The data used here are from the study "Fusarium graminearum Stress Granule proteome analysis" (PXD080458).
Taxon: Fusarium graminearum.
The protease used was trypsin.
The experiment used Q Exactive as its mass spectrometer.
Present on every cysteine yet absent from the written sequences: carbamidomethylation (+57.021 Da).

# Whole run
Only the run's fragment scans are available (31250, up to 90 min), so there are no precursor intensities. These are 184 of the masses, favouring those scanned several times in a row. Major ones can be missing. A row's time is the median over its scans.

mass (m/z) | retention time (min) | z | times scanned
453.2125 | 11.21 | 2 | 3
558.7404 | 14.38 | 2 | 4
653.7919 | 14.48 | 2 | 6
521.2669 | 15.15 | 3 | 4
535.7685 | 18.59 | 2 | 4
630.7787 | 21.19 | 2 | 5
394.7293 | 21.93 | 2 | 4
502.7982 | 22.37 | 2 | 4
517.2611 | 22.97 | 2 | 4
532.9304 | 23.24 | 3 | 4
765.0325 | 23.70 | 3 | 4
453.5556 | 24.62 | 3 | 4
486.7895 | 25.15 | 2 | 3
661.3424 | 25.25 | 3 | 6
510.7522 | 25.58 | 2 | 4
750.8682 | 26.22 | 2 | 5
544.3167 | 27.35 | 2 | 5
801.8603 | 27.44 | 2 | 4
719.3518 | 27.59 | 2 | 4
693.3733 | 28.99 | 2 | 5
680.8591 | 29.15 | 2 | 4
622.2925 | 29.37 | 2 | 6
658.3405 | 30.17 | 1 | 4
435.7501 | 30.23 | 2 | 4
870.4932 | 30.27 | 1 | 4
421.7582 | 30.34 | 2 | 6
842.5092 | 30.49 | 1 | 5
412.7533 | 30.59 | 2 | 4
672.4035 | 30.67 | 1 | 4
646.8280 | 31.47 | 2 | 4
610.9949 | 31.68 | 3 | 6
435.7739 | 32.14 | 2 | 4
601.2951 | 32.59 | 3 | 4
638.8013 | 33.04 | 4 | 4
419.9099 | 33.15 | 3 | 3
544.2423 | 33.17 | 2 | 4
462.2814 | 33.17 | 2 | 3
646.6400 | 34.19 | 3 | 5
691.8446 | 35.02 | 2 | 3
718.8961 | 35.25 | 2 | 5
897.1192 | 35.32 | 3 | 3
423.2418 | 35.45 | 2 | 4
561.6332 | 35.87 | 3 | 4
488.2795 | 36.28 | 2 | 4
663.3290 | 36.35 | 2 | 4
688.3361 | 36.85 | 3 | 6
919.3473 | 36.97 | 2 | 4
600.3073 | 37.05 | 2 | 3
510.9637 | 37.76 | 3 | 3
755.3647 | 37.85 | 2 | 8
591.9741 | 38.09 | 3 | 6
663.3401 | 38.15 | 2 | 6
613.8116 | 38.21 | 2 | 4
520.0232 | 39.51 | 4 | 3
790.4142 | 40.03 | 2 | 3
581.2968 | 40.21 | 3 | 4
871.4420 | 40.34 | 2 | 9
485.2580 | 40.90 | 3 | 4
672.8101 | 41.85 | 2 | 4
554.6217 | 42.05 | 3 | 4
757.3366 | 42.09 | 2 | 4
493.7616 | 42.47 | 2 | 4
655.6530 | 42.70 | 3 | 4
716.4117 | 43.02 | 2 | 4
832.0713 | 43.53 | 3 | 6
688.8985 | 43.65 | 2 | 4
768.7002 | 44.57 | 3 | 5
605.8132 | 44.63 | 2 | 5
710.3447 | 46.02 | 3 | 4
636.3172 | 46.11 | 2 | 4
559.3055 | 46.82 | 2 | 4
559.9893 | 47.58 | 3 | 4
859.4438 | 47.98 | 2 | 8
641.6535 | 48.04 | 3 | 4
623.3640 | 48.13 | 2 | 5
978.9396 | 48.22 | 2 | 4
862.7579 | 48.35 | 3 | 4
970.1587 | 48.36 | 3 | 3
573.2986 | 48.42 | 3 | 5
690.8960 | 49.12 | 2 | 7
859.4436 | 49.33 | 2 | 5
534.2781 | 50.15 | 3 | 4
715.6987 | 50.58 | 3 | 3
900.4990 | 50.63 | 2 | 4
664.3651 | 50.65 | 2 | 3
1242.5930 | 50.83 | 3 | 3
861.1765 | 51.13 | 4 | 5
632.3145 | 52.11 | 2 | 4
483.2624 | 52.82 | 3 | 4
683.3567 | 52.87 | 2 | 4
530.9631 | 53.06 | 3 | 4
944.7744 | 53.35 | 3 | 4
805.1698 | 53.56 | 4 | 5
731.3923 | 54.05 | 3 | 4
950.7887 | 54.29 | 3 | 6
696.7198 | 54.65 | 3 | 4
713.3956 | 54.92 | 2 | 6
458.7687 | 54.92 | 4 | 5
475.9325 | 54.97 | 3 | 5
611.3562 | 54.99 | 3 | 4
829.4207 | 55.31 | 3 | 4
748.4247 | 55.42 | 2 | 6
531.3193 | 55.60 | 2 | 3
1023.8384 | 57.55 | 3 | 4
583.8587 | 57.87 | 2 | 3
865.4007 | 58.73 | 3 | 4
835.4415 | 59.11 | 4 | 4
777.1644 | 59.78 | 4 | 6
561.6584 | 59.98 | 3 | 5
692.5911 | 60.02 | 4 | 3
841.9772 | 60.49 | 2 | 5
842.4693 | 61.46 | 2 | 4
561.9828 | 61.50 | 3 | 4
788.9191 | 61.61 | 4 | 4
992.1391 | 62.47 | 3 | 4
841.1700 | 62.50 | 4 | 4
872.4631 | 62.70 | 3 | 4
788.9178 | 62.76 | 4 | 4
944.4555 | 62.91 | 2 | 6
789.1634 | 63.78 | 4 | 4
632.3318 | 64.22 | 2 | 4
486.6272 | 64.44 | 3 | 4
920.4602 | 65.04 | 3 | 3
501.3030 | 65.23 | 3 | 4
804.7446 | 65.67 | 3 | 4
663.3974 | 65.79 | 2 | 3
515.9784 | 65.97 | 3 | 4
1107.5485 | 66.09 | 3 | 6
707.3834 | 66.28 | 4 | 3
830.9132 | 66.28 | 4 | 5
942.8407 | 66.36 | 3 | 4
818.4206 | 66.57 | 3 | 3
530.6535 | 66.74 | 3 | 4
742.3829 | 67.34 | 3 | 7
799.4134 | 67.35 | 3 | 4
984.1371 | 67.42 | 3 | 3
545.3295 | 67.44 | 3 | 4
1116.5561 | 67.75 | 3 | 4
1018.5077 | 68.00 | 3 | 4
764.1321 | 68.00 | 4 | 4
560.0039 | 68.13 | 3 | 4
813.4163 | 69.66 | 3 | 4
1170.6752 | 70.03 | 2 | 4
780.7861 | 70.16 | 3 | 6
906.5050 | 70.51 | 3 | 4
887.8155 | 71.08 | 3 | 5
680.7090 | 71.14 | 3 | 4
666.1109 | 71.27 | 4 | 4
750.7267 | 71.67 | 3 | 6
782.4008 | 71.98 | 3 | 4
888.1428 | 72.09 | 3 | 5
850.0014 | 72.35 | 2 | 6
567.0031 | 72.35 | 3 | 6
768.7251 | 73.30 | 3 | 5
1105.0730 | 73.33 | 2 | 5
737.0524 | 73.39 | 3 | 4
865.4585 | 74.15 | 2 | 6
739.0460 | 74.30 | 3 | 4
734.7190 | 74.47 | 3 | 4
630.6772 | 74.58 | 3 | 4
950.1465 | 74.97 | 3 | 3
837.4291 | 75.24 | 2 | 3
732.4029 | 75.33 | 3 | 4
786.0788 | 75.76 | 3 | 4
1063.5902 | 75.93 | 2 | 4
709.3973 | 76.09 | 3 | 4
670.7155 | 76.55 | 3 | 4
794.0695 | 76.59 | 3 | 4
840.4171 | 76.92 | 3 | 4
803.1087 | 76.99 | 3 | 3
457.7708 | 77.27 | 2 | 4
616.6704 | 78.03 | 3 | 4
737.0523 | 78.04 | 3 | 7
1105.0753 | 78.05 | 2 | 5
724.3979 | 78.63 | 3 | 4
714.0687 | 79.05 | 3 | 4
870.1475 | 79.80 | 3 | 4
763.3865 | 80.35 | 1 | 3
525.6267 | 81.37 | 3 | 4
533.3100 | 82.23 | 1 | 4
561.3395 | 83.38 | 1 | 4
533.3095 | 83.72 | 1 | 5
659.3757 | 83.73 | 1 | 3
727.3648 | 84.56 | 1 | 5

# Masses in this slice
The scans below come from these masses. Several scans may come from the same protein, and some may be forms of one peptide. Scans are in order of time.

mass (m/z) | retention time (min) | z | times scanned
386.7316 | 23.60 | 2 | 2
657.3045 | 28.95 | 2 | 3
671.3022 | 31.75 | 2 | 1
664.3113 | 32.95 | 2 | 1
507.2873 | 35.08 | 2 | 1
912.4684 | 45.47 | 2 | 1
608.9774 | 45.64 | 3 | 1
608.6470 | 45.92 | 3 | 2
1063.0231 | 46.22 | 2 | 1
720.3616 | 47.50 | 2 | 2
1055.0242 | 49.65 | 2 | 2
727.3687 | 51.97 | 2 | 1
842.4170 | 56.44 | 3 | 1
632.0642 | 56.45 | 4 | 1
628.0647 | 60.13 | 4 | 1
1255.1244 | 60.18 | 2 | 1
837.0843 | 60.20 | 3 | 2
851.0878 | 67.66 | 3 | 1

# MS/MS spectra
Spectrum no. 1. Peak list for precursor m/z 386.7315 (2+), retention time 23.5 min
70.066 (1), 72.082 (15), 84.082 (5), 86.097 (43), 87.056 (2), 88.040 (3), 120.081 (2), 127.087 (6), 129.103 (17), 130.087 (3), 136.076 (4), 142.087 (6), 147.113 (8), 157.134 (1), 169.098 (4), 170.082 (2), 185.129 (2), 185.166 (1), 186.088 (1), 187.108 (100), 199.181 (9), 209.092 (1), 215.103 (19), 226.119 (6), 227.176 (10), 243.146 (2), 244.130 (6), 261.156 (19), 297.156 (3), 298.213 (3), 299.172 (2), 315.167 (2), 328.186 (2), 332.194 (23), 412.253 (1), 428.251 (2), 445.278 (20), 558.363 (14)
Peak identities: y_1 = 147.11; y_2 = 261.16; y_3 = 332.19; y_4 = 445.28; y_5 = 558.36; b_2 = 215.10; b_3 = 328.19; y_1-18 = 129.10; y_1-17 = 130.09; y_2-18 = 243.15; y_2-17 = 244.13; y_3-17 = 315.17; y_4-17 = 428.25; a_1 = 88.04; a_2 = 187.11; int LA-28 = 157.13; int LA = 185.13; int AN = 186.09; int IL-28 = 199.18; int IL = 227.18; int ILA = 298.21; int LAN = 299.17; int ILAN = 412.25; imm V = 72.08; imm K-17 = 84.08; imm L/I = 86.10; imm N = 87.06
Assignment: DVILANK (very high)
Source protein: 60S acidic ribosomal protein P0 (FUG_LOCUS477282, A0A4U9EUQ8, Gibberella zeae)

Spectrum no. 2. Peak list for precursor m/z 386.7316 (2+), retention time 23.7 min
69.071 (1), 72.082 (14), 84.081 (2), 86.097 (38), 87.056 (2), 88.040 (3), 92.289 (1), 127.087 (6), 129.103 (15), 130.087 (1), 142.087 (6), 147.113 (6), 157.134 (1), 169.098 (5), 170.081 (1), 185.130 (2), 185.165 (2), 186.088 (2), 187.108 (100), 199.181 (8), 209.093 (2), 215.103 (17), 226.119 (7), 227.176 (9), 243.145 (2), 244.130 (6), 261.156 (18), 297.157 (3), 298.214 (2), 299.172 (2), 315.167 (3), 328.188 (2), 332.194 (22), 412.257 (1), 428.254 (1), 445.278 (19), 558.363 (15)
The same precursor as scan 1 and at about the same time. Recurring here: scan 1's b_2, b_3, y_1, y_2, y_3, y_4 and y_5.
Peak identities: y_1 = 147.11; y_2 = 261.16; y_3 = 332.19; y_4 = 445.28; y_5 = 558.36; b_2 = 215.10; b_3 = 328.19; y_1-18 = 129.10; y_1-17 = 130.09; y_2-18 = 243.15; y_2-17 = 244.13; y_3-17 = 315.17; y_4-17 = 428.25; a_1 = 88.04; a_2 = 187.11; int LA-28 = 157.13; int LA = 185.13; int AN = 186.09; int IL-28 = 199.18; int IL = 227.18; int ILA = 298.21; int LAN = 299.17; int ILAN = 412.26; imm V = 72.08; imm K-17 = 84.08; imm L/I = 86.10; imm N = 87.06
Assignment: DVILANK (very high)
Source protein: 60S acidic ribosomal protein P0 (FUG_LOCUS477282, A0A4U9EUQ8, Gibberella zeae)

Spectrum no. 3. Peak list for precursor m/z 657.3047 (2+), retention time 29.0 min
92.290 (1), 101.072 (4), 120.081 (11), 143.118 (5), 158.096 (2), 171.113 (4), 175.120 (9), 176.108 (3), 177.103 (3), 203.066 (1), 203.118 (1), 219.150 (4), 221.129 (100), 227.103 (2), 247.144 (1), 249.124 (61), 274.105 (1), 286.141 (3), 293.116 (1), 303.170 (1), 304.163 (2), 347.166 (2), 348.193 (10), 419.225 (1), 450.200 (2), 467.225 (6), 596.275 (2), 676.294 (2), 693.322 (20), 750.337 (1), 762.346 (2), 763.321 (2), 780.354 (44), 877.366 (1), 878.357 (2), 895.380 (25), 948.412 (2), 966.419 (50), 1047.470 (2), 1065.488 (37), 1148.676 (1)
Peak identities: y_1 = 175.12; y_2 = 304.16; y_3 = 467.23; y_4 = 596.28; y_5 = 693.32; y_5(2+) = 347.17; y_6 = 780.35; y_7 = 895.38; y_8 = 966.42; y_9 = 1065.49; b_2 = 249.12; b_3 = 348.19; b_4 = 419.23; y_3-17 = 450.20; y_5-17 = 676.29; y_6-18 = 762.35; y_6-17 = 763.32; y_7-18 = 877.37; y_7-17 = 878.36; y_8-18 = 948.41; y_9-18 = 1047.47; a_2 = 221.13; int VA-28 = 143.12; int VA = 171.11; int DS = 203.07; int FV-28 = 219.15; int PE = 227.10; int FV = 247.14; int ADS = 274.11; int VAD = 286.14; int EY = 293.12; imm F = 120.08
Assignment: TFVADSPEYER (very high)
Source protein: 60S acidic ribosomal protein P0 (FUG_LOCUS477282, A0A4U9EUQ8, Gibberella zeae)

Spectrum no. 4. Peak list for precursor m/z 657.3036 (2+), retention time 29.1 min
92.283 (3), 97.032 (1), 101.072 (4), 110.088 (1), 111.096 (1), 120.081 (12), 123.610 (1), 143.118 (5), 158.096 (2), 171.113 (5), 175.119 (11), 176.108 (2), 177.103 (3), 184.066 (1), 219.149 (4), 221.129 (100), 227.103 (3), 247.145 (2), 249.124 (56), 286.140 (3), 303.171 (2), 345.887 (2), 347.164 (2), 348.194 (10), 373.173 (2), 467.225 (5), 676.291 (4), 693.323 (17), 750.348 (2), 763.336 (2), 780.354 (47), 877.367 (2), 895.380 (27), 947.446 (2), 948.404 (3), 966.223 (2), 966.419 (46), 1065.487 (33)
The same precursor as scan 3 and at about the same time. Recurring here: that scan's y_1, y_3, y_5, y_5(2+), y_6, y_7, y_8 and y_9.
Peak identities: y_1 = 175.12; y_3 = 467.23; y_5 = 693.32; y_5(2+) = 347.16; y_6 = 780.35; y_7 = 895.38; y_8 = 966.42; y_9 = 1065.49; b_2 = 249.12; b_3 = 348.19; y_1-17 = 158.10; y_5-17 = 676.29; y_7-18 = 877.37; y_8-18 = 948.40; a_2 = 221.13; int VA-28 = 143.12; int VA = 171.11; int FV-28 = 219.15; int PE = 227.10; int FV = 247.15; int VAD = 286.14; int VADS = 373.17; imm F = 120.08
Assignment: TFVADSPEYER (very high)
Source protein: 60S acidic ribosomal protein P0 (FUG_LOCUS477282, A0A4U9EUQ8, Gibberella zeae)

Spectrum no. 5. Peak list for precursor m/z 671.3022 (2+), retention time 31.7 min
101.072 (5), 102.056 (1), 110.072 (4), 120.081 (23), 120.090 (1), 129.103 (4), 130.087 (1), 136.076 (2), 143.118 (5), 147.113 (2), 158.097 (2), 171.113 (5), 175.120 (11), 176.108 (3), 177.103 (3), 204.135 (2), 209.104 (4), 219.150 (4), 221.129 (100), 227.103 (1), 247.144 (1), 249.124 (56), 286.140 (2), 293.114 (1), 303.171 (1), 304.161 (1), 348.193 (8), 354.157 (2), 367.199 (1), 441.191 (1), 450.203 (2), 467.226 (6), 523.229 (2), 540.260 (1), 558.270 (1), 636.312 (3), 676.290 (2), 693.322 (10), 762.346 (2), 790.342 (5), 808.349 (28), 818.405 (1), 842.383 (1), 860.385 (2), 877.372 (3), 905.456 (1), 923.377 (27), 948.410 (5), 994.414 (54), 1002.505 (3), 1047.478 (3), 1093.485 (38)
Against scan 3, the neutral mass is about 27.99 Da heavier. Recurring here: that scan's b_2, b_3, y_1, y_2, y_3 and y_5. Moved by the same mass: scan 3's y_6 to 808.35, y_7 to 923.38, y_8 to 994.41, y_9 to 1093.49.
Peak identities: y_1 = 175.12; y_2 = 304.16; y_3 = 467.23; y_5 = 693.32; y_6 = 808.35; y_7 = 923.38; y_8 = 994.41; y_9 = 1093.49; b_2 = 249.12; b_3 = 348.19; y_3-17 = 450.20; y_5-17 = 676.29; y_6-18 = 790.34; a_2 = 221.13; int VA-28 = 143.12; int VA = 171.11; int FV-28 = 219.15; int PE = 227.10; int FV = 247.14; int VAD = 286.14; int EY = 293.11; imm E = 102.06; imm F = 120.08; imm Y = 136.08
Assignment: TFVADS[Formyl]PEYER (high)
Source protein: 60S acidic ribosomal protein P0 (FUG_LOCUS477282, A0A4U9EUQ8, Gibberella zeae)

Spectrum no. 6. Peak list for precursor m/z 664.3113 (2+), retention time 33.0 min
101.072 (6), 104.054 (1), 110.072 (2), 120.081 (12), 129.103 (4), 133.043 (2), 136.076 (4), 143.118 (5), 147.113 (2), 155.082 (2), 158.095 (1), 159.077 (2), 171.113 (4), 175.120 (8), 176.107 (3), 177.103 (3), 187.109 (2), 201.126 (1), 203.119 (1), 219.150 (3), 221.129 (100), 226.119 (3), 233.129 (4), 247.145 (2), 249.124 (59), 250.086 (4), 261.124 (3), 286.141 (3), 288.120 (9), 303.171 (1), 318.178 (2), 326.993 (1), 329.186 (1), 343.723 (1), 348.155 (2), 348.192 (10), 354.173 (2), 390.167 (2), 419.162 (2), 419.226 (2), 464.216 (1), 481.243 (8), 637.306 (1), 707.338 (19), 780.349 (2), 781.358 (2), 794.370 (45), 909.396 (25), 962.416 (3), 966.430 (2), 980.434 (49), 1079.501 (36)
Compared with scan 3, this peptide measures about 14.01 Da heavier. Shared peaks include scan 3's b_2, b_3, b_4 and y_1. Shifted by that mass, divided by the ion's charge: scan 3's y_2 to 318.18, y_3 to 481.24, y_5 to 707.34, y_5(2+) to 354.17, y_6 to 794.37.
Peak identities: y_1 = 175.12; y_2 = 318.18; y_3 = 481.24; y_5 = 707.34; y_5(2+) = 354.17; y_6 = 794.37; y_7 = 909.40; y_8 = 980.43; y_9 = 1079.50; b_2 = 249.12; b_3 = 348.19; b_4 = 419.23; y_1-17 = 158.10; y_3-17 = 464.22; y_8-18 = 962.42; a_2 = 221.13; int VA-28 = 143.12; int VA = 171.11; int FV-28 = 219.15; int FV = 247.15; int VAD = 286.14; int PEY = 390.17; imm F = 120.08; imm Y = 136.08
Assignment: TFVADSPEYE[Methyl]R (high)
Source protein: 60S acidic ribosomal protein P0 (FUG_LOCUS477282, A0A4U9EUQ8, Gibberella zeae)

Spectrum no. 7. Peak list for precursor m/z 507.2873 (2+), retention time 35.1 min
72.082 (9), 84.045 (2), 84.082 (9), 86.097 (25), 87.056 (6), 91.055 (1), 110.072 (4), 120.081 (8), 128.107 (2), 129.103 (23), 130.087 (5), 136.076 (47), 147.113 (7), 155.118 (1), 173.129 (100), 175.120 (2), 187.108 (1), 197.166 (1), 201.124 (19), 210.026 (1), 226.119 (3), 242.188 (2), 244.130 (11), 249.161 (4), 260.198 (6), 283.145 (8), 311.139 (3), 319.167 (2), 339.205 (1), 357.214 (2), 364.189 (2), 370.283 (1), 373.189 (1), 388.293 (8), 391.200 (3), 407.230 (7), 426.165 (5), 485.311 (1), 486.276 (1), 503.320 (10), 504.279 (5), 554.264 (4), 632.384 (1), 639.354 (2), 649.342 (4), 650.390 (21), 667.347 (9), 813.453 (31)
Peak identities: y_1 = 147.11; y_2 = 260.20; y_3 = 388.29; y_4 = 503.32; y_5 = 650.39; y_6 = 813.45; y_6(2+) = 407.23; b_2 = 201.12; b_3 = 364.19; y_1-18 = 129.10; y_1-17 = 130.09; y_2-18 = 242.19; y_3-18 = 370.28; y_4-18 = 485.31; y_5-18 = 632.38; a_2 = 173.13; int DK = 244.13; int YF-28 = 283.15; int YF = 311.14; int DKL = 357.21; int FDK = 391.20; int YFD = 426.17; int YFDK = 554.26; imm K-17 = 84.08; imm L/I = 86.10; imm F = 120.08; imm Y = 136.08
Assignment: SLYFDKLK (very high)
Source protein: 60S acidic ribosomal protein P0 (FUG_LOCUS477282, A0A4U9EUQ8, Gibberella zeae)

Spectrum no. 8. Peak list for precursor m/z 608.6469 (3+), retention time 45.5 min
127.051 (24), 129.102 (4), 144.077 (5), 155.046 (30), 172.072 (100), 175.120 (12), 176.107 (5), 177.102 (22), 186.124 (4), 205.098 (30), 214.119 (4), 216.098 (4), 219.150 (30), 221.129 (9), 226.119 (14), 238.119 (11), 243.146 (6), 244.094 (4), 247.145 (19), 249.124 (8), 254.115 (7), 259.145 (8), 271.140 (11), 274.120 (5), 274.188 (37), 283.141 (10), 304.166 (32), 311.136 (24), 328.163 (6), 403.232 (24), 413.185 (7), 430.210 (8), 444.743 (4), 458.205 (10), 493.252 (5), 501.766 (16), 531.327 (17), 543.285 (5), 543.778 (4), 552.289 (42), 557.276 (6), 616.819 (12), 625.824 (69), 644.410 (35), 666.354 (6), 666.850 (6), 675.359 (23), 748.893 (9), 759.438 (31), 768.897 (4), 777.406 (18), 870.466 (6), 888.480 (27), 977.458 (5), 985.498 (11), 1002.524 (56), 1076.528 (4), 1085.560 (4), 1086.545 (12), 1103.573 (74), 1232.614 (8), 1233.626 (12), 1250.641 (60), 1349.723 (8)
Peak identities: y_1 = 175.12; y_2 = 274.19; y_3 = 403.23; y_4 = 531.33; y_5 = 644.41; y_6 = 759.44; y_7 = 888.48; y_7(2+) = 444.74; y_8 = 1002.52; y_8(2+) = 501.77; y_9 = 1103.57; y_9(2+) = 552.29; y_10 = 1250.64; y_10(2+) = 625.82; y_11(2+) = 675.36; y_12(2+) = 748.89; y_13(2+) = 777.41; b_2 = 172.07; b_3 = 271.14; b_4 = 328.16; y_7-18 = 870.47; y_8-17 = 985.50; y_8-17(2+) = 493.25; y_9-18 = 1085.56; y_9-17 = 1086.55; y_9-18(2+) = 543.29; y_9-17(2+) = 543.78; y_10-18(2+) = 616.82; y_11-18(2+) = 666.35; y_11-17(2+) = 666.85; y_13-17(2+) = 768.90; b_2-17 = 155.05; b_3-17 = 254.12; b_4-17 = 311.14; b_5-17 = 458.21; b_6-17 = 557.28; a_2 = 144.08; a_3 = 243.15; int GF-28 = 177.10; int NV-28 = 186.12; int GF = 205.10; int NV = 214.12; int TN = 216.10; int FV-28 = 219.15; int FT-28 = 221.13; int NE = 244.09; int FV = 247.15; int FT = 249.12; int VGF = 304.17
Assignment: GNVGFVFTNEDLKEVR (very high)
Source protein: 60S acidic ribosomal protein P0 (FUG_LOCUS477282, A0A4U9EUQ8, Gibberella zeae)

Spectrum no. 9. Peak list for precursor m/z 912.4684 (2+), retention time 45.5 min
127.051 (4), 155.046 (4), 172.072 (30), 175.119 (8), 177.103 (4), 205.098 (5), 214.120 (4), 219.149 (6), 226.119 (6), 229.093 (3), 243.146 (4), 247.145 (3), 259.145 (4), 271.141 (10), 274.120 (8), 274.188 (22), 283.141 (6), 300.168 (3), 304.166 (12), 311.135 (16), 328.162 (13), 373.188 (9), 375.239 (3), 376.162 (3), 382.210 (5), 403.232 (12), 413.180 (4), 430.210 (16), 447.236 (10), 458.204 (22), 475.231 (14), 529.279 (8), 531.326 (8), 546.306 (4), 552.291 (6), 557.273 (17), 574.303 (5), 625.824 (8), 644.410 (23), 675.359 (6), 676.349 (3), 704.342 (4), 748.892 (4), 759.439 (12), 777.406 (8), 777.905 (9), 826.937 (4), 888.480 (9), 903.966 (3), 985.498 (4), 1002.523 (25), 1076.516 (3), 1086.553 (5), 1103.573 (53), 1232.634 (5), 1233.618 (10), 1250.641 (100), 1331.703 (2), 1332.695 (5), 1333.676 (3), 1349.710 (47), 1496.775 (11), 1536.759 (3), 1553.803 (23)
Same neutral mass as scan 8, in a different charge state and at about the same time. Shared peaks include scan 8's y_8, y_9, y_9(2+), y_10, y_10(2+), y_11(2+), y_12(2+) and y_13(2+).
Peak identities: y_1 = 175.12; y_2 = 274.19; y_3 = 403.23; y_4 = 531.33; y_5 = 644.41; y_6 = 759.44; y_7 = 888.48; y_8 = 1002.52; y_9 = 1103.57; y_9(2+) = 552.29; y_10 = 1250.64; y_10(2+) = 625.82; y_11 = 1349.71; y_11(2+) = 675.36; y_12 = 1496.78; y_12(2+) = 748.89; y_13 = 1553.80; y_13(2+) = 777.41; y_14(2+) = 826.94; b_2 = 172.07; b_3 = 271.14; b_4 = 328.16; b_5 = 475.23; b_6 = 574.30; y_8-17 = 985.50; y_9-17 = 1086.55; y_10-18 = 1232.63; y_10-17 = 1233.62; y_11-18 = 1331.70; y_11-17 = 1332.70; b_2-17 = 155.05; b_4-17 = 311.14; b_5-17 = 458.20; b_6-17 = 557.27; b_7-17 = 704.34; a_3 = 243.15; a_4 = 300.17; a_5 = 447.24; a_6 = 546.31; int GF-28 = 177.10; int GF = 205.10; int NV = 214.12; int FV-28 = 219.15; int FV = 247.15; int VGF = 304.17; y_13(2+) isotope = 777.91
Assignment: GNVGFVFTNEDLKEVR (very high)
Source protein: 60S acidic ribosomal protein P0 (FUG_LOCUS477282, A0A4U9EUQ8, Gibberella zeae)

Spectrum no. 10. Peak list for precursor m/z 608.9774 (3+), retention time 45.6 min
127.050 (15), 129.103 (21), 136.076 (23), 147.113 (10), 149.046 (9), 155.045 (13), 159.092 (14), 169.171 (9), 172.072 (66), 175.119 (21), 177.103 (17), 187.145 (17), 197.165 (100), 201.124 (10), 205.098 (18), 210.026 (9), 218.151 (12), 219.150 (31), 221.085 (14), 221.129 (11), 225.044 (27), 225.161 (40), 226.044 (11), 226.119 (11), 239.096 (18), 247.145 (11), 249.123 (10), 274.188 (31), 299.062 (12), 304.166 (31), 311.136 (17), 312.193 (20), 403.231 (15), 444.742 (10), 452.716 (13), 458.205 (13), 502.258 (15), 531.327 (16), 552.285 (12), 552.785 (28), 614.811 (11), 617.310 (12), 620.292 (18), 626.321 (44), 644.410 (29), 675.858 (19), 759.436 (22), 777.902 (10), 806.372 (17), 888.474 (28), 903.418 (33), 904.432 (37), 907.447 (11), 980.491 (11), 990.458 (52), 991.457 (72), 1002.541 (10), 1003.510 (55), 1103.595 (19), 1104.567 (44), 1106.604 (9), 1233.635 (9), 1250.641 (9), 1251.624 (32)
Compared with scan 9, this peptide measures about 0.99 Da heavier. The peaks in common include scan 9's b_2, y_1, y_2, y_3, y_4, y_5, y_6 and y_7. Moved by the same mass, divided by the ion's charge: that scan's y_8 to 1003.51, y_9 to 1104.57, y_9(2+) to 552.79, y_10 to 1251.62, y_10(2+) to 626.32.
Peak identities: y_1 = 175.12; y_2 = 274.19; y_3 = 403.23; y_4 = 531.33; y_5 = 644.41; y_6 = 759.44; y_7 = 888.47; y_7(2+) = 444.74; y_8 = 1003.51; y_8(2+) = 502.26; y_9 = 1104.57; y_9(2+) = 552.79; y_10 = 1251.62; y_10(2+) = 626.32; y_11(2+) = 675.86; y_13(2+) = 777.90; b_2 = 172.07; y_10-18(2+) = 617.31; b_2-17 = 155.05; b_4-17 = 311.14; b_5-17 = 458.21; int VGF = 304.17
Assignment: GNVGFVFTN[Deamidated]EDLKEVR (very high)
Source protein: 60S acidic ribosomal protein P0 (FUG_LOCUS477282, A0A4U9EUQ8, Gibberella zeae)

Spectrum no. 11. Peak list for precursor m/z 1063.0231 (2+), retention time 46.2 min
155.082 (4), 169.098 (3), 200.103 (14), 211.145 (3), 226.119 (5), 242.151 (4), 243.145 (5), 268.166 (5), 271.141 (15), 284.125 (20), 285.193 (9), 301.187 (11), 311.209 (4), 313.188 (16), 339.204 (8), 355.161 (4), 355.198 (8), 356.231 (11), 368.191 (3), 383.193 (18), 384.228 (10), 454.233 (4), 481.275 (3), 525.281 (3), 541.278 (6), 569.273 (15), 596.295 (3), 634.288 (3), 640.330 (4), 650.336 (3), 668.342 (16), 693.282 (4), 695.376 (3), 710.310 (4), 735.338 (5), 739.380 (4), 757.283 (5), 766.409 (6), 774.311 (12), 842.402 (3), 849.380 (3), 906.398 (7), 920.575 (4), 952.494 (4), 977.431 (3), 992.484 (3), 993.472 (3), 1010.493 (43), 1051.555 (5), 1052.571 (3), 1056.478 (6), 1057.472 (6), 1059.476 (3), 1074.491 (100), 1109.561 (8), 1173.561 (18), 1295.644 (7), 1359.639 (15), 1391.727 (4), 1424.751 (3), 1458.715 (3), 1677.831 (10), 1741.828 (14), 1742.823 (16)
Peak identities: y_3 = 301.19; y_6 = 634.29; y_7 = 735.34; y_8 = 849.38; y_9 = 906.40; y_10 = 977.43; y_11 = 1074.49; y_12 = 1173.56; y_13 = 1359.64; y_14 = 1458.72; y_17 = 1741.83; b_3 = 200.10; b_4 = 313.19; b_5 = 384.23; b_6 = 481.28; b_9 = 766.41; b_10 = 952.49; b_11 = 1051.56; y_9-64 = 842.40; y_11-64 = 1010.49; y_11-18 = 1056.48; y_11-17 = 1057.47; y_12-64 = 1109.56; y_13-64 = 1295.64; b_18-18 = 1677.83; a_4 = 285.19; a_5 = 356.23; int PG = 155.08; int AP = 169.10; int PAG = 226.12; int GAL = 242.15; int VPA = 268.17; int PAD = 284.13; int APAD = 355.16; int PADV = 383.19; int PADVW = 569.27; int PADVWV = 668.34; y_17 isotope = 1742.82
Assignment: AGALAPADVWVPAGNTGM[Oxidation]EPGK (very high)
Source protein: 60S acidic ribosomal protein P0 (FUG_LOCUS477282, A0A4U9EUQ8, Gibberella zeae)

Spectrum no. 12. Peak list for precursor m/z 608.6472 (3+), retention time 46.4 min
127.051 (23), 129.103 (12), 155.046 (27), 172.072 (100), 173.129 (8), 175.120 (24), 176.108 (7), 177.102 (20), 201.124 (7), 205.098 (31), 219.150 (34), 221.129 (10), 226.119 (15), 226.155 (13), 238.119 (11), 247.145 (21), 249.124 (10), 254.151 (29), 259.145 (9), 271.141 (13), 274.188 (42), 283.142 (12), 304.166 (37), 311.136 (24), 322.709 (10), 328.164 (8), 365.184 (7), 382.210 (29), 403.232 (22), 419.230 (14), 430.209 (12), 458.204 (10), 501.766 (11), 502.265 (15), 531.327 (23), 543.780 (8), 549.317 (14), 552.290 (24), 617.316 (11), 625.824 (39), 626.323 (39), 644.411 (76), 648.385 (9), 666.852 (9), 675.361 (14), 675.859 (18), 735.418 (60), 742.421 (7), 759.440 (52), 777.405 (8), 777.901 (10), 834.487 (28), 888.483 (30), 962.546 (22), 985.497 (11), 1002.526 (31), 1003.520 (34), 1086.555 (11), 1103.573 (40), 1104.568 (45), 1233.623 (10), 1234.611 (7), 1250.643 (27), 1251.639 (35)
Same precursor as scan 8. Recurring here: scan 8's y_8, y_8(2+), y_9, y_9(2+), y_10, y_10(2+), y_11(2+) and y_13(2+).
Peak identities: y_1 = 175.12; y_2 = 274.19; y_3 = 403.23; y_4 = 531.33; y_5 = 644.41; y_5(2+) = 322.71; y_6 = 759.44; y_7 = 888.48; y_8 = 1002.53; y_8(2+) = 501.77; y_9 = 1103.57; y_9(2+) = 552.29; y_10 = 1250.64; y_10(2+) = 625.82; y_11(2+) = 675.36; y_13(2+) = 777.41; b_2 = 172.07; b_3 = 271.14; b_4 = 328.16; y_8-17 = 985.50; y_9-17 = 1086.56; y_9-17(2+) = 543.78; y_10-17 = 1233.62; y_10-17(2+) = 617.32; y_11-17(2+) = 666.85; b_2-17 = 155.05; b_4-17 = 311.14; b_5-17 = 458.20; int GF-28 = 177.10; int GF = 205.10; int FV-28 = 219.15; int FT-28 = 221.13; int FV = 247.15; int FT = 249.12; int VGF = 304.17; y_10(2+) isotope = 626.32; y_11(2+) isotope = 675.86; y_13(2+) isotope = 777.90; y_8 isotope = 1003.52; y_9 isotope = 1104.57; y_10 isotope = 1251.64
Assignment: GNVGFVFTNEDLKEVR (very high)
Source protein: 60S acidic ribosomal protein P0 (FUG_LOCUS477282, A0A4U9EUQ8, Gibberella zeae)

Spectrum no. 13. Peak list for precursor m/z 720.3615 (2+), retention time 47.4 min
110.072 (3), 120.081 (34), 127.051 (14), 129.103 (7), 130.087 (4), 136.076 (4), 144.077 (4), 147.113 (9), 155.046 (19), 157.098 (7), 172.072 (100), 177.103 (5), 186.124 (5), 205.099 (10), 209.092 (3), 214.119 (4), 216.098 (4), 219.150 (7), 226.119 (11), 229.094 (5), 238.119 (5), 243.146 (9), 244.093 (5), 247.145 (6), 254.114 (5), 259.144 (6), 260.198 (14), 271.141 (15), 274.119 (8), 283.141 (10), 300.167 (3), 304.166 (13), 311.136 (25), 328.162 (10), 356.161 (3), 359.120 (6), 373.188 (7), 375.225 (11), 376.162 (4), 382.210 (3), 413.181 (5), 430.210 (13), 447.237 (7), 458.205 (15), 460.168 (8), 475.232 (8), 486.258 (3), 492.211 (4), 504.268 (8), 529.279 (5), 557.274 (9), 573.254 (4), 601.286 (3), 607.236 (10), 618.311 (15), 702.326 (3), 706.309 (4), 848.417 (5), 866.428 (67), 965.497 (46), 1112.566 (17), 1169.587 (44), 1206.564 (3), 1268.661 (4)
Compared with scan 8, this peptide measures about 384.21 Da lighter. Recurring here: that scan's b_2, b_3 and b_4. Shifted by that mass: scan 8's y_4 to 147.11 (y_1 here), y_5 to 260.20 (y_2 here), y_6 to 375.23 (y_3 here), y_7 to 504.27 (y_4 here), y_8 to 618.31 (y_5 here).
Peak identities: y_1 = 147.11; y_2 = 260.20; y_3 = 375.23; y_4 = 504.27; y_5 = 618.31; y_7 = 866.43; y_8 = 965.50; y_9 = 1112.57; y_10 = 1169.59; y_11 = 1268.66; b_2 = 172.07; b_3 = 271.14; b_4 = 328.16; b_5 = 475.23; y_1-18 = 129.10; y_1-17 = 130.09; y_4-18 = 486.26; y_5-17 = 601.29; y_6-17 = 702.33; y_7-18 = 848.42; b_2-17 = 155.05; b_3-17 = 254.11; b_4-17 = 311.14; b_5-17 = 458.21; b_6-17 = 557.27; a_2 = 144.08; a_3 = 243.15; a_4 = 300.17; a_5 = 447.24; int VG = 157.10; int GF-28 = 177.10; int NV-28 = 186.12; int GF = 205.10; int NV = 214.12; int TN = 216.10; int FV-28 = 219.15; int NE = 244.09; int FV = 247.15; int VGF = 304.17; int NED = 359.12; int TNED = 460.17; int FTNE = 492.21; imm F = 120.08
Assignment: GNVGFVFTNEDLK (very high)
Source protein: 60S acidic ribosomal protein P0 (FUG_LOCUS477282, A0A4U9EUQ8, Gibberella zeae)

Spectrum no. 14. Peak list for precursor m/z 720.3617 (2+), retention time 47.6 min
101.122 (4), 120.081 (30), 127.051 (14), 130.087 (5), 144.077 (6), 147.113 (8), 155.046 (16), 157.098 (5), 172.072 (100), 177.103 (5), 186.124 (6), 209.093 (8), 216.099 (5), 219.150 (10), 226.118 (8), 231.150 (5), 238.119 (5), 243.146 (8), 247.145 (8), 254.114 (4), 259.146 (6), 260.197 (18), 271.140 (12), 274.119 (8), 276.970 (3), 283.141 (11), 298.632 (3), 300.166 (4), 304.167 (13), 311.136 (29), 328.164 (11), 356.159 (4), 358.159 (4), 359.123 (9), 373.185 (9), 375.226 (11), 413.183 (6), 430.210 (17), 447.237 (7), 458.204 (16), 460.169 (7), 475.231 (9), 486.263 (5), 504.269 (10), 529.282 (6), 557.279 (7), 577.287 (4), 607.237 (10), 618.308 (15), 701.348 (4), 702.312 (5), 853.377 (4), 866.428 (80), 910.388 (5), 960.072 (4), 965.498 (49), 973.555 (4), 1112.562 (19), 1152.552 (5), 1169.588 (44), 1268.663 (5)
The same precursor as scan 13 and at about the same time. The peaks in common include that scan's y_3, y_4, y_5, y_7, y_8, y_9, y_10 and y_11.
Peak identities: y_1 = 147.11; y_2 = 260.20; y_3 = 375.23; y_4 = 504.27; y_5 = 618.31; y_7 = 866.43; y_8 = 965.50; y_9 = 1112.56; y_10 = 1169.59; y_11 = 1268.66; b_2 = 172.07; b_3 = 271.14; b_4 = 328.16; b_5 = 475.23; y_1-17 = 130.09; y_4-18 = 486.26; y_6-18 = 701.35; y_10-17 = 1152.55; b_2-17 = 155.05; b_3-17 = 254.11; b_4-17 = 311.14; b_5-17 = 458.20; b_6-17 = 557.28; a_2 = 144.08; a_3 = 243.15; a_4 = 300.17; a_5 = 447.24; int VG = 157.10; int TN = 216.10; int FV-28 = 219.15; int FV = 247.15; int VGF = 304.17; int NED = 359.12; int TNED = 460.17; imm F = 120.08
Assignment: GNVGFVFTNEDLK (very high)
Source protein: 60S acidic ribosomal protein P0 (FUG_LOCUS477282, A0A4U9EUQ8, Gibberella zeae)

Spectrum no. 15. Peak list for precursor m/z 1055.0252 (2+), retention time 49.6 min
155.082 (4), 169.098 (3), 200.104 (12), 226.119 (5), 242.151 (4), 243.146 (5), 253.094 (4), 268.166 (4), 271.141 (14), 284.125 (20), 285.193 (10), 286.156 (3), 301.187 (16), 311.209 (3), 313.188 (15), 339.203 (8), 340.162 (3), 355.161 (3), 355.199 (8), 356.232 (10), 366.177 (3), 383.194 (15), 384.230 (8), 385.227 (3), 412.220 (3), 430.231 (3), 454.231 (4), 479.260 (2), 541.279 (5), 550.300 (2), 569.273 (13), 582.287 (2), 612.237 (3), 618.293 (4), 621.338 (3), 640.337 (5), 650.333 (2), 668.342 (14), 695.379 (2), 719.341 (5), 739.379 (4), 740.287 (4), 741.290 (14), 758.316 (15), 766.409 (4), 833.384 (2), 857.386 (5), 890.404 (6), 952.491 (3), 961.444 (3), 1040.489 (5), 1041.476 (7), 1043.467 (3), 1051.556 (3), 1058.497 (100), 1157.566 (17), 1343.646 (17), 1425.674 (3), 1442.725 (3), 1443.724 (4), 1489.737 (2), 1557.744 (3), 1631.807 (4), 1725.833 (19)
Compared with scan 11, this peptide measures about 16.00 Da lighter. Recurring here: scan 11's b_3, b_4, b_9, b_10, b_11 and y_3. Shifted by that mass: scan 11's y_6 to 618.29, y_7 to 719.34, y_8 to 833.38, y_9 to 890.40, y_10 to 961.44.
Peak identities: y_3 = 301.19; y_4 = 430.23; y_6 = 618.29; y_7 = 719.34; y_8 = 833.38; y_9 = 890.40; y_10 = 961.44; y_11 = 1058.50; y_12 = 1157.57; y_13 = 1343.65; y_14 = 1442.73; y_15 = 1557.74; y_17 = 1725.83; b_3 = 200.10; b_4 = 313.19; b_9 = 766.41; b_10 = 952.49; b_11 = 1051.56; y_4-18 = 412.22; y_11-18 = 1040.49; y_11-17 = 1041.48; a_4 = 285.19; int PG = 155.08; int AP = 169.10; int PAG = 226.12; int GAL = 242.15; int VPA = 268.17; int PAD = 284.13; int VW = 286.16; int PAGN = 340.16; int APAD = 355.16; int PADV = 383.19; int VWV = 385.23; int PADVW = 569.27; int PADVWV = 668.34; y_14 isotope = 1443.72
Assignment: AGALAPADVWVPAGNTGMEPGK (very high)
Source protein: 60S acidic ribosomal protein P0 (FUG_LOCUS477282, A0A4U9EUQ8, Gibberella zeae)

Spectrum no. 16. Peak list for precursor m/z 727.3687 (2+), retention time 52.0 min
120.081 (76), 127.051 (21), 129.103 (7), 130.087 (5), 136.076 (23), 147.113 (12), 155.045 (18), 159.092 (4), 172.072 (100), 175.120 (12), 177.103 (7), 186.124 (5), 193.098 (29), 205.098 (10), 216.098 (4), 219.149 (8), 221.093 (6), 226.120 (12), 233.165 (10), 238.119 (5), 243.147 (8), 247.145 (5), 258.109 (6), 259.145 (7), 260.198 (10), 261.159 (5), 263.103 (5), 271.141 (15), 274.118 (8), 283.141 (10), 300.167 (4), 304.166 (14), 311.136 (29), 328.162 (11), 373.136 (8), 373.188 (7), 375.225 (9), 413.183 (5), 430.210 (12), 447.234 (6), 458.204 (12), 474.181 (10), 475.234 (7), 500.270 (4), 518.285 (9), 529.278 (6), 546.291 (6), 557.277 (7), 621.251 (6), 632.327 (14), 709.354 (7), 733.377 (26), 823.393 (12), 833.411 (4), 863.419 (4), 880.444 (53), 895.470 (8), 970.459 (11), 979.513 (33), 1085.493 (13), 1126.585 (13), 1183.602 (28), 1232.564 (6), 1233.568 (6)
Against scan 14, this peptide measures about 14.01 Da heavier. Shared peaks include that scan's b_2, b_3, b_4, b_5, y_1, y_2 and y_3. Moved by the same mass: that scan's y_4 to 518.29, y_5 to 632.33, y_7 to 880.44, y_8 to 979.51, y_9 to 1126.59.
Peak identities: y_1 = 147.11; y_2 = 260.20; y_3 = 375.23; y_4 = 518.29; y_5 = 632.33; y_6 = 733.38; y_7 = 880.44; y_8 = 979.51; y_9 = 1126.59; y_10 = 1183.60; b_2 = 172.07; b_3 = 271.14; b_4 = 328.16; b_5 = 475.23; y_1-18 = 129.10; y_1-17 = 130.09; y_4-18 = 500.27; y_7-17 = 863.42; b_2-17 = 155.05; b_4-17 = 311.14; b_5-17 = 458.20; b_6-17 = 557.28; a_3 = 243.15; a_4 = 300.17; a_5 = 447.23; int GF-28 = 177.10; int GF = 205.10; int TN = 216.10; int FV-28 = 219.15; int FV = 247.15; int NE[Methyl] = 258.11; int VGF = 304.17; int NE[Methyl]D = 373.14; int TNE[Methyl]D = 474.18; imm F = 120.08
Assignment: GNVGFVFTNE[Methyl]DLK (high)
Source protein: 60S acidic ribosomal protein P0 (FUG_LOCUS477282, A0A4U9EUQ8, Gibberella zeae)

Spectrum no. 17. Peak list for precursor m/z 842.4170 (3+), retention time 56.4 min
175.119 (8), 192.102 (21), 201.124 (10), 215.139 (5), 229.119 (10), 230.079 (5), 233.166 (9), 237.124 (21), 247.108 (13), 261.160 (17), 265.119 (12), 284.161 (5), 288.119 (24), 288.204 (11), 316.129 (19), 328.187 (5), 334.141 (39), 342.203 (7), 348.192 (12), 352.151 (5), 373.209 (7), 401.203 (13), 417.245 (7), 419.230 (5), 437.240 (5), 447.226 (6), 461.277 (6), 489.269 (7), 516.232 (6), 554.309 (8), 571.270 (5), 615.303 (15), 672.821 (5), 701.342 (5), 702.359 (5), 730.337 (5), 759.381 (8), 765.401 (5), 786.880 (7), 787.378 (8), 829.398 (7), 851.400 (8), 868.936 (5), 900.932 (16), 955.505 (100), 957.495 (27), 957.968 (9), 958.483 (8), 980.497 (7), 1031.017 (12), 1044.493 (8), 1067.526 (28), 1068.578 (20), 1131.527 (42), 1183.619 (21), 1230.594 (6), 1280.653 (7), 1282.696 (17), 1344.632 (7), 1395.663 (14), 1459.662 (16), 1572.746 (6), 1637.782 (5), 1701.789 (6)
Peak identities: y_1 = 175.12; y_2 = 288.20; y_3 = 417.25; y_4 = 554.31; y_5 = 701.34; y_6 = 829.40; y_8 = 1044.49; y_9 = 1131.53; y_10 = 1230.59; y_11 = 1344.63; y_11(2+) = 672.82; y_12 = 1459.66; y_12(2+) = 730.34; y_13 = 1572.75; y_13(2+) = 786.88; y_14 = 1701.79; y_14(2+) = 851.40; y_15(2+) = 900.93; y_17(2+) = 1031.02; b_2 = 265.12; b_3 = 352.15; y_6-64 = 765.40; y_8-64 = 980.50; y_9-64 = 1067.53; y_12-64 = 1395.66; y_14-64 = 1637.78; y_15-64(2+) = 868.94; b_2-18 = 247.11; b_3-18 = 334.14; b_4-18 = 447.23; a_2 = 237.12; int IVE = 342.20; int SIF = 348.19; int SIFI = 461.28; int FIVE = 489.27; y_13(2+) isotope = 787.38
Assignment: YTSIFIVEIDNVSSQQM[Oxidation]HEIR (very high)
Source protein: 60S acidic ribosomal protein P0 (FUG_LOCUS477282, A0A4U9EUQ8, Gibberella zeae)
Probable second peptide in the scan: TGEIVDIPVGPEMLGR/2 at m/z 841.95, with b_3 = 288.12; b_4 = 401.20; b_6 = 615.30; y_6 = 702.36; y_7 = 759.38; y_9 = 955.51; y_11 = 1183.62

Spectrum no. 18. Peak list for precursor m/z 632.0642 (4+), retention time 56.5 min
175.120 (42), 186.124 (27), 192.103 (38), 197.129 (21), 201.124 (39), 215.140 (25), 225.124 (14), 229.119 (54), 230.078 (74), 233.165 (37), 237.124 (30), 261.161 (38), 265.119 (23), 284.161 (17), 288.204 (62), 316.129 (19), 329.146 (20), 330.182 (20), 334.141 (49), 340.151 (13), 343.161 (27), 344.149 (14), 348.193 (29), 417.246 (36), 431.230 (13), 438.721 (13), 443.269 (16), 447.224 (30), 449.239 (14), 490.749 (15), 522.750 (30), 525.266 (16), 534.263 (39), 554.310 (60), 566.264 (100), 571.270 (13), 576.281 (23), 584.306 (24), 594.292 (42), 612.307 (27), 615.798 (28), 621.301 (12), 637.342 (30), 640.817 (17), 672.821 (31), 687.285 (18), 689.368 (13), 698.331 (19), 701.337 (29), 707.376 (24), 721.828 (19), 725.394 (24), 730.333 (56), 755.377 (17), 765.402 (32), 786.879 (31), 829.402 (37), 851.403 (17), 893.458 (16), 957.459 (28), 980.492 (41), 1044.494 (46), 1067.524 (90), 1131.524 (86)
The same neutral mass as scan 17, in a different charge state and at about the same time. Shared peaks include scan 17's y_5, y_6, y_8, y_9, y_11(2+), y_12(2+), y_13(2+) and y_14(2+).
Peak identities: y_1 = 175.12; y_2 = 288.20; y_3 = 417.25; y_4 = 554.31; y_5 = 701.34; y_6 = 829.40; y_7 = 957.46; y_8 = 1044.49; y_8(2+) = 522.75; y_9 = 1131.52; y_9(2+) = 566.26; y_10(2+) = 615.80; y_11(2+) = 672.82; y_12(2+) = 730.33; y_13(2+) = 786.88; y_14(2+) = 851.40; b_2 = 265.12; b_5 = 612.31; b_6 = 725.39; y_5-64 = 637.34; y_6-64 = 765.40; y_7-64 = 893.46; y_8-64 = 980.49; y_8-64(2+) = 490.75; y_9-64 = 1067.52; y_9-64(2+) = 534.26; y_12-64(2+) = 698.33; y_12-17(2+) = 721.83; b_3-18 = 334.14; b_4-18 = 447.22; b_5-18 = 594.29; b_6-18 = 707.38; a_2 = 237.12; a_5 = 584.31; int SI = 201.12; int VE = 229.12; int DN = 230.08; int IF-28 = 233.17; int IF = 261.16; int DNV = 329.15; int SIF-18 = 330.18; int IDN = 343.16; int SIF = 348.19; int TSIF = 449.24
Assignment: YTSIFIVEIDNVSSQQM[Oxidation]HEIR (very high)
Source protein: 60S acidic ribosomal protein P0 (FUG_LOCUS477282, A0A4U9EUQ8, Gibberella zeae)

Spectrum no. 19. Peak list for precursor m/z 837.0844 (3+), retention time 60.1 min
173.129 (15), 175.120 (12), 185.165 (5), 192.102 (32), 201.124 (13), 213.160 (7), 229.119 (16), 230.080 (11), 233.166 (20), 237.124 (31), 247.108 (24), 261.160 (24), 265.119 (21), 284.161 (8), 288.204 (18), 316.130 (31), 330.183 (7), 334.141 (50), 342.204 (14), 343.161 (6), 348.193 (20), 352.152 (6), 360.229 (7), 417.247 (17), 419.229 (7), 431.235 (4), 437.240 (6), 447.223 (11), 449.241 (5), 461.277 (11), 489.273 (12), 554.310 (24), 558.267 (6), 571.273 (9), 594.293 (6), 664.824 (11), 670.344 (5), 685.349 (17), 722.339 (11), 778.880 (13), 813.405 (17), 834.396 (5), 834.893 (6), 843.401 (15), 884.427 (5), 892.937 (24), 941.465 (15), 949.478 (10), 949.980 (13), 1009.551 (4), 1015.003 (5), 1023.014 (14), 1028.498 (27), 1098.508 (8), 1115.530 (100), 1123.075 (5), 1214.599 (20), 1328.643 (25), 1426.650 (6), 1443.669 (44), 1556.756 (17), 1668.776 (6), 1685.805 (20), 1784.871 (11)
Against scan 18, the neutral mass is about 16.00 Da lighter. Recurring here: scan 18's b_2, y_1, y_2, y_3 and y_4. Shifted by that mass: that scan's y_5 to 685.35, y_6 to 813.41, y_7 to 941.47, y_8 to 1028.50, y_9 to 1115.53.
Peak identities: y_1 = 175.12; y_2 = 288.20; y_3 = 417.25; y_4 = 554.31; y_5 = 685.35; y_6 = 813.41; y_7 = 941.47; y_8 = 1028.50; y_9 = 1115.53; y_9(2+) = 558.27; y_10 = 1214.60; y_11 = 1328.64; y_11(2+) = 664.82; y_12 = 1443.67; y_12(2+) = 722.34; y_13 = 1556.76; y_13(2+) = 778.88; y_14 = 1685.81; y_14(2+) = 843.40; y_15 = 1784.87; y_15(2+) = 892.94; y_16(2+) = 949.48; y_17(2+) = 1023.01; y_19(2+) = 1123.08; b_2 = 265.12; b_3 = 352.15; y_9-17 = 1098.51; y_12-17 = 1426.65; y_14-17 = 1668.78; y_14-18(2+) = 834.40; y_14-17(2+) = 834.89; y_15-17(2+) = 884.43; b_2-18 = 247.11; b_3-18 = 334.14; b_4-18 = 447.22; b_5-18 = 594.29; a_2 = 237.12; int SI-28 = 173.13; int IV-28 = 185.17; int SI = 201.12; int IV = 213.16; int VE = 229.12; int DN = 230.08; int IF-28 = 233.17; int IF = 261.16; int SIF-18 = 330.18; int IVE = 342.20; int IDN = 343.16; int SIF = 348.19; int FIV = 360.23; int TSIF = 449.24; int SIFI = 461.28; int FIVE = 489.27; y_16(2+) isotope = 949.98
Assignment: YTSIFIVEIDNVSSQQMHEIR (very high)
Source protein: 60S acidic ribosomal protein P0 (FUG_LOCUS477282, A0A4U9EUQ8, Gibberella zeae)

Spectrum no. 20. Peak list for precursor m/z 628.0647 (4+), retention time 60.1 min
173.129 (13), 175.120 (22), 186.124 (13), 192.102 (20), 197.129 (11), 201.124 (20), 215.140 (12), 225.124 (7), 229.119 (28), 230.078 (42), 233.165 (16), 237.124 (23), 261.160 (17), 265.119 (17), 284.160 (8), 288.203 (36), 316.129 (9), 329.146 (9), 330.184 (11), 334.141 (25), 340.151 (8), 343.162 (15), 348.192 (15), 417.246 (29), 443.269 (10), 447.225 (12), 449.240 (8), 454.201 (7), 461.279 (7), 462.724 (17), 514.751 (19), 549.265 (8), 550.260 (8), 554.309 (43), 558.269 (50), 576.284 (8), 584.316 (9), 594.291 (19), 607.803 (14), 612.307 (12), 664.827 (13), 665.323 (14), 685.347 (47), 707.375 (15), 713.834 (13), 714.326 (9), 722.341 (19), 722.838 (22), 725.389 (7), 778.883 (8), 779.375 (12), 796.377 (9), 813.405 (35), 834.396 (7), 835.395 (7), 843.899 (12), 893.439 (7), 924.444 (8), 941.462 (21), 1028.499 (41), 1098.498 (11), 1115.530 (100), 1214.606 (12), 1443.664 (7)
The same neutral mass as scan 19, at another charge and at about the same time. Shared peaks include scan 19's y_8, y_9, y_9(2+), y_10, y_11(2+), y_12, y_12(2+) and y_13(2+).
Peak identities: y_1 = 175.12; y_2 = 288.20; y_3 = 417.25; y_4 = 554.31; y_5 = 685.35; y_5(3+) = 229.12; y_6 = 813.41; y_7 = 941.46; y_8 = 1028.50; y_8(2+) = 514.75; y_9 = 1115.53; y_9(2+) = 558.27; y_10 = 1214.61; y_10(2+) = 607.80; y_11(2+) = 664.83; y_12 = 1443.66; y_12(2+) = 722.34; y_13(2+) = 778.88; b_2 = 265.12; b_5 = 612.31; b_6 = 725.39; y_6-17 = 796.38; y_7-17 = 924.44; y_7-17(2+) = 462.72; y_9-17 = 1098.50; y_9-18(2+) = 549.27; y_12-17(2+) = 713.83; y_14-18(2+) = 834.40; b_3-18 = 334.14; b_4-18 = 447.23; b_5-18 = 594.29; b_6-18 = 707.38; a_2 = 237.12; int SI-28 = 173.13; int SI = 201.12; int DN = 230.08; int IF-28 = 233.17; int IF = 261.16; int DNV = 329.15; int SIF-18 = 330.18; int IDN = 343.16; int SIF = 348.19; int TSIF = 449.24; int SIFI = 461.28; y_11(2+) isotope = 665.32; y_12(2+) isotope = 722.84
Assignment: YTSIFIVEIDNVSSQQMHEIR (very high)
Source protein: 60S acidic ribosomal protein P0 (FUG_LOCUS477282, A0A4U9EUQ8, Gibberella zeae)

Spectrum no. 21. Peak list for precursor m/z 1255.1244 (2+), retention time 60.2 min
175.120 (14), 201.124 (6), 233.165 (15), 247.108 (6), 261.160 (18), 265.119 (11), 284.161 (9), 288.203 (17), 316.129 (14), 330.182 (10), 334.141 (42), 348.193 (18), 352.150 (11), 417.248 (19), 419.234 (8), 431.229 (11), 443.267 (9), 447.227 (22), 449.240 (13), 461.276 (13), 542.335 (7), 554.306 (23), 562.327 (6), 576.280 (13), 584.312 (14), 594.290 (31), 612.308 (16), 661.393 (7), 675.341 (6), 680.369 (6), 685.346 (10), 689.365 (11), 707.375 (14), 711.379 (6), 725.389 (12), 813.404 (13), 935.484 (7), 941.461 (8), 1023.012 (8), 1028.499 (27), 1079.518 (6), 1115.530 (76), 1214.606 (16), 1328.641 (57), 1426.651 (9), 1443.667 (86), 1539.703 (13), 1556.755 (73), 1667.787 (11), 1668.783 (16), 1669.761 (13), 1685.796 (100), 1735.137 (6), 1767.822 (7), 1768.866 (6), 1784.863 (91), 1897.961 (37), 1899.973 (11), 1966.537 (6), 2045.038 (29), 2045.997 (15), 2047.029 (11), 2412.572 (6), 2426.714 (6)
Same neutral mass as scan 19, at another charge and at about the same time. Shared peaks include that scan's y_9, y_10, y_11, y_12, y_13, y_14, y_15 and y_17(2+).
Peak identities: y_1 = 175.12; y_2 = 288.20; y_3 = 417.25; y_4 = 554.31; y_5 = 685.35; y_6 = 813.40; y_7 = 941.46; y_8 = 1028.50; y_9 = 1115.53; y_10 = 1214.61; y_11 = 1328.64; y_12 = 1443.67; y_13 = 1556.76; y_14 = 1685.80; y_15 = 1784.86; y_16 = 1897.96; y_17(2+) = 1023.01; b_2 = 265.12; b_3 = 352.15; b_5 = 612.31; b_6 = 725.39; y_12-17 = 1426.65; y_14-18 = 1667.79; y_14-17 = 1668.78; y_15-17 = 1767.82; b_2-18 = 247.11; b_3-18 = 334.14; b_4-18 = 447.23; b_5-18 = 594.29; b_6-18 = 707.38; b_8-18 = 935.48; a_5 = 584.31; int SI = 201.12; int IF-28 = 233.17; int IF = 261.16; int SIF-18 = 330.18; int SIF = 348.19; int TSIF = 449.24; int SIFI = 461.28
Assignment: YTSIFIVEIDNVSSQQMHEIR (very high)
Source protein: 60S acidic ribosomal protein P0 (FUG_LOCUS477282, A0A4U9EUQ8, Gibberella zeae)

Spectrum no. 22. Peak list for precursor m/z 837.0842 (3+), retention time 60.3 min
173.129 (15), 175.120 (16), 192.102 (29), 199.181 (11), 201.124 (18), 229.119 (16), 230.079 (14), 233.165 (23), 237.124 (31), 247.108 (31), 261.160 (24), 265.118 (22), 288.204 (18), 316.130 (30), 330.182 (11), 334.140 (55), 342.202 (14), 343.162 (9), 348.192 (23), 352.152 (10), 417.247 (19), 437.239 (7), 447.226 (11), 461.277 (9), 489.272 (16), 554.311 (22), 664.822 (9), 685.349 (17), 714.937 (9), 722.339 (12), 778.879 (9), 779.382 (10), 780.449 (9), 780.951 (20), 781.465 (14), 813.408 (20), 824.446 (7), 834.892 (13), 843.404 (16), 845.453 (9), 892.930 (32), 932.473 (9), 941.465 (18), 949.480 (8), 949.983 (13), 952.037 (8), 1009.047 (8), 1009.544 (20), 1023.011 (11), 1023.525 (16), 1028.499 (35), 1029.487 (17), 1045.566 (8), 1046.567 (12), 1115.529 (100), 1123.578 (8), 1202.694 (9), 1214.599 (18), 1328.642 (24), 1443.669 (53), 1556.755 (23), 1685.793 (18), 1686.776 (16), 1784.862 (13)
Same precursor as scan 19 and at about the same time. The peaks in common include scan 19's y_13, y_13(2+), y_14, y_14(2+), y_15, y_15(2+), y_16(2+) and y_17(2+).
Peak identities: y_1 = 175.12; y_2 = 288.20; y_3 = 417.25; y_4 = 554.31; y_5 = 685.35; y_6 = 813.41; y_7 = 941.47; y_8 = 1028.50; y_9 = 1115.53; y_10 = 1214.60; y_11 = 1328.64; y_11(2+) = 664.82; y_12 = 1443.67; y_12(2+) = 722.34; y_13 = 1556.76; y_13(2+) = 778.88; y_14 = 1685.79; y_14(2+) = 843.40; y_15 = 1784.86; y_15(2+) = 892.93; y_16(2+) = 949.48; y_17(2+) = 1023.01; b_2 = 265.12; b_3 = 352.15; y_14-17(2+) = 834.89; b_2-18 = 247.11; b_3-18 = 334.14; b_4-18 = 447.23; a_2 = 237.12; int SI-28 = 173.13; int SI = 201.12; int VE = 229.12; int DN = 230.08; int IF-28 = 233.17; int IF = 261.16; int SIF-18 = 330.18; int IVE = 342.20; int IDN = 343.16; int SIF = 348.19; int SIFI = 461.28; int FIVE = 489.27; y_13(2+) isotope = 779.38; y_16(2+) isotope = 949.98
Assignment: YTSIFIVEIDNVSSQQMHEIR (very high)
Source protein: 60S acidic ribosomal protein P0 (FUG_LOCUS477282, A0A4U9EUQ8, Gibberella zeae)

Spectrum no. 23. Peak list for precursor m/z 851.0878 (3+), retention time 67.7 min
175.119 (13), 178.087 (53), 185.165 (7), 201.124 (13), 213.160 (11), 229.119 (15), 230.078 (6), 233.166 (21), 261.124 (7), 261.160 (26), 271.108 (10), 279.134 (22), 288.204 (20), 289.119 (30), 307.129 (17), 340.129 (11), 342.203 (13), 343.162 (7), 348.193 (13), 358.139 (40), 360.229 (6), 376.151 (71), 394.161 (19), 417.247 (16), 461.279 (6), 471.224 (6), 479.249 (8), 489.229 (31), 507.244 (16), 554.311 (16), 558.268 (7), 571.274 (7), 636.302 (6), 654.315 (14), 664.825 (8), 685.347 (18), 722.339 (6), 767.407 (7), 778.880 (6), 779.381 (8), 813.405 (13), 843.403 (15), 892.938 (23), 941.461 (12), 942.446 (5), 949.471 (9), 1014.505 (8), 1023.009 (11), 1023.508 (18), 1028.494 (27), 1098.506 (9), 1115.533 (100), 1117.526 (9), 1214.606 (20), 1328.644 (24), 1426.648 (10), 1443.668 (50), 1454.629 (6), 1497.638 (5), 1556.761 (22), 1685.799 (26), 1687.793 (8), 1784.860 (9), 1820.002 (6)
Against scan 21, the neutral mass is about 42.01 Da heavier. The peaks in common include scan 21's y_9, y_10, y_11, y_12, y_13, y_14, y_15 and y_17(2+). Shifted by that mass: scan 21's b_2 to 307.13, b_3 to 394.16, b_5 to 654.32, b_6 to 767.41.
Peak identities: y_1 = 175.12; y_2 = 288.20; y_3 = 417.25; y_4 = 554.31; y_5 = 685.35; y_6 = 813.41; y_7 = 941.46; y_8 = 1028.49; y_9 = 1115.53; y_9(2+) = 558.27; y_10 = 1214.61; y_11 = 1328.64; y_11(2+) = 664.83; y_12 = 1443.67; y_12(2+) = 722.34; y_13 = 1556.76; y_13(2+) = 778.88; y_14 = 1685.80; y_14(2+) = 843.40; y_15 = 1784.86; y_15(2+) = 892.94; y_16(2+) = 949.47; y_17(2+) = 1023.01; b_2 = 307.13; b_3 = 394.16; b_4 = 507.24; b_5 = 654.32; b_6 = 767.41; y_9-17 = 1098.51; y_12-17 = 1426.65; y_17-17(2+) = 1014.51; b_2-18 = 289.12; b_3-18 = 376.15; b_4-18 = 489.23; b_5-18 = 636.30; a_1 = 178.09; a_2 = 279.13; a_4 = 479.25; int IV-28 = 185.17; int SI = 201.12; int IV = 213.16; int VE = 229.12; int DN = 230.08; int IF-28 = 233.17; int IF = 261.16; int IVE = 342.20; int IDN = 343.16; int SIF = 348.19; int FIV = 360.23; int SIFI = 461.28; y_13(2+) isotope = 779.38; y_17(2+) isotope = 1023.51
Assignment: [Acetyl]-YTSIFIVEIDNVSSQQMHEIR (high)
Source protein: 60S acidic ribosomal protein P0 (FUG_LOCUS477282, A0A4U9EUQ8, Gibberella zeae)

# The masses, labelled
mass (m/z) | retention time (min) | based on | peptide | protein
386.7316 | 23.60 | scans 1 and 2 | DVILANK | 60S acidic ribosomal protein P0 (A0A4U9EUQ8)
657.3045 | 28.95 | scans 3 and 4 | TFVADSPEYER | 60S acidic ribosomal protein P0 (A0A4U9EUQ8)
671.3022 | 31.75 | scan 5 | TFVADS[Formyl]PEYER | 60S acidic ribosomal protein P0 (A0A4U9EUQ8)
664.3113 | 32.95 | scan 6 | TFVADSPEYE[Methyl]R | 60S acidic ribosomal protein P0 (A0A4U9EUQ8)
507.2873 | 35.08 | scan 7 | SLYFDKLK | 60S acidic ribosomal protein P0 (A0A4U9EUQ8)
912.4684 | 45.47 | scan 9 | GNVGFVFTNEDLKEVR | 60S acidic ribosomal protein P0 (A0A4U9EUQ8)
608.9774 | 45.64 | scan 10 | GNVGFVFTN[Deamidated]EDLKEVR | 60S acidic ribosomal protein P0 (A0A4U9EUQ8)
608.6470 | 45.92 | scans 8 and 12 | GNVGFVFTNEDLKEVR | 60S acidic ribosomal protein P0 (A0A4U9EUQ8)
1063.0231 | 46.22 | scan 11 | AGALAPADVWVPAGNTGM[Oxidation]EPGK | 60S acidic ribosomal protein P0 (A0A4U9EUQ8)
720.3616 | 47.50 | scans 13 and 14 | GNVGFVFTNEDLK | 60S acidic ribosomal protein P0 (A0A4U9EUQ8)
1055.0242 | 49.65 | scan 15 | AGALAPADVWVPAGNTGMEPGK | 60S acidic ribosomal protein P0 (A0A4U9EUQ8)
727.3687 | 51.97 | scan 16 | GNVGFVFTNE[Methyl]DLK | 60S acidic ribosomal protein P0 (A0A4U9EUQ8)
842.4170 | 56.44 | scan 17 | YTSIFIVEIDNVSSQQM[Oxidation]HEIR | 60S acidic ribosomal protein P0 (A0A4U9EUQ8)
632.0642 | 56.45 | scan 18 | YTSIFIVEIDNVSSQQM[Oxidation]HEIR | 60S acidic ribosomal protein P0 (A0A4U9EUQ8)
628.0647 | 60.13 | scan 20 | YTSIFIVEIDNVSSQQMHEIR | 60S acidic ribosomal protein P0 (A0A4U9EUQ8)
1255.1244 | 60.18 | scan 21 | YTSIFIVEIDNVSSQQMHEIR | 60S acidic ribosomal protein P0 (A0A4U9EUQ8)
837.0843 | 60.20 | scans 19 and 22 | YTSIFIVEIDNVSSQQMHEIR | 60S acidic ribosomal protein P0 (A0A4U9EUQ8)
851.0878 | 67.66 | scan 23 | [Acetyl]-YTSIFIVEIDNVSSQQMHEIR | 60S acidic ribosomal protein P0 (A0A4U9EUQ8)

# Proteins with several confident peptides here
- Scans 1, 2, 3, 4, 5, 6, 7, 8, 9, 10, 11, 12, 13, 14, 15, 16, 17, 18, 19, 20, 21, 22 and 23: 7 peptides of 60S acidic ribosomal protein P0 (FUG_LOCUS477282, A0A4U9EUQ8, Gibberella zeae). These scans cover residues 8-15, 21-41, 64-74, 81-103 and 110-131 of its 311 residues.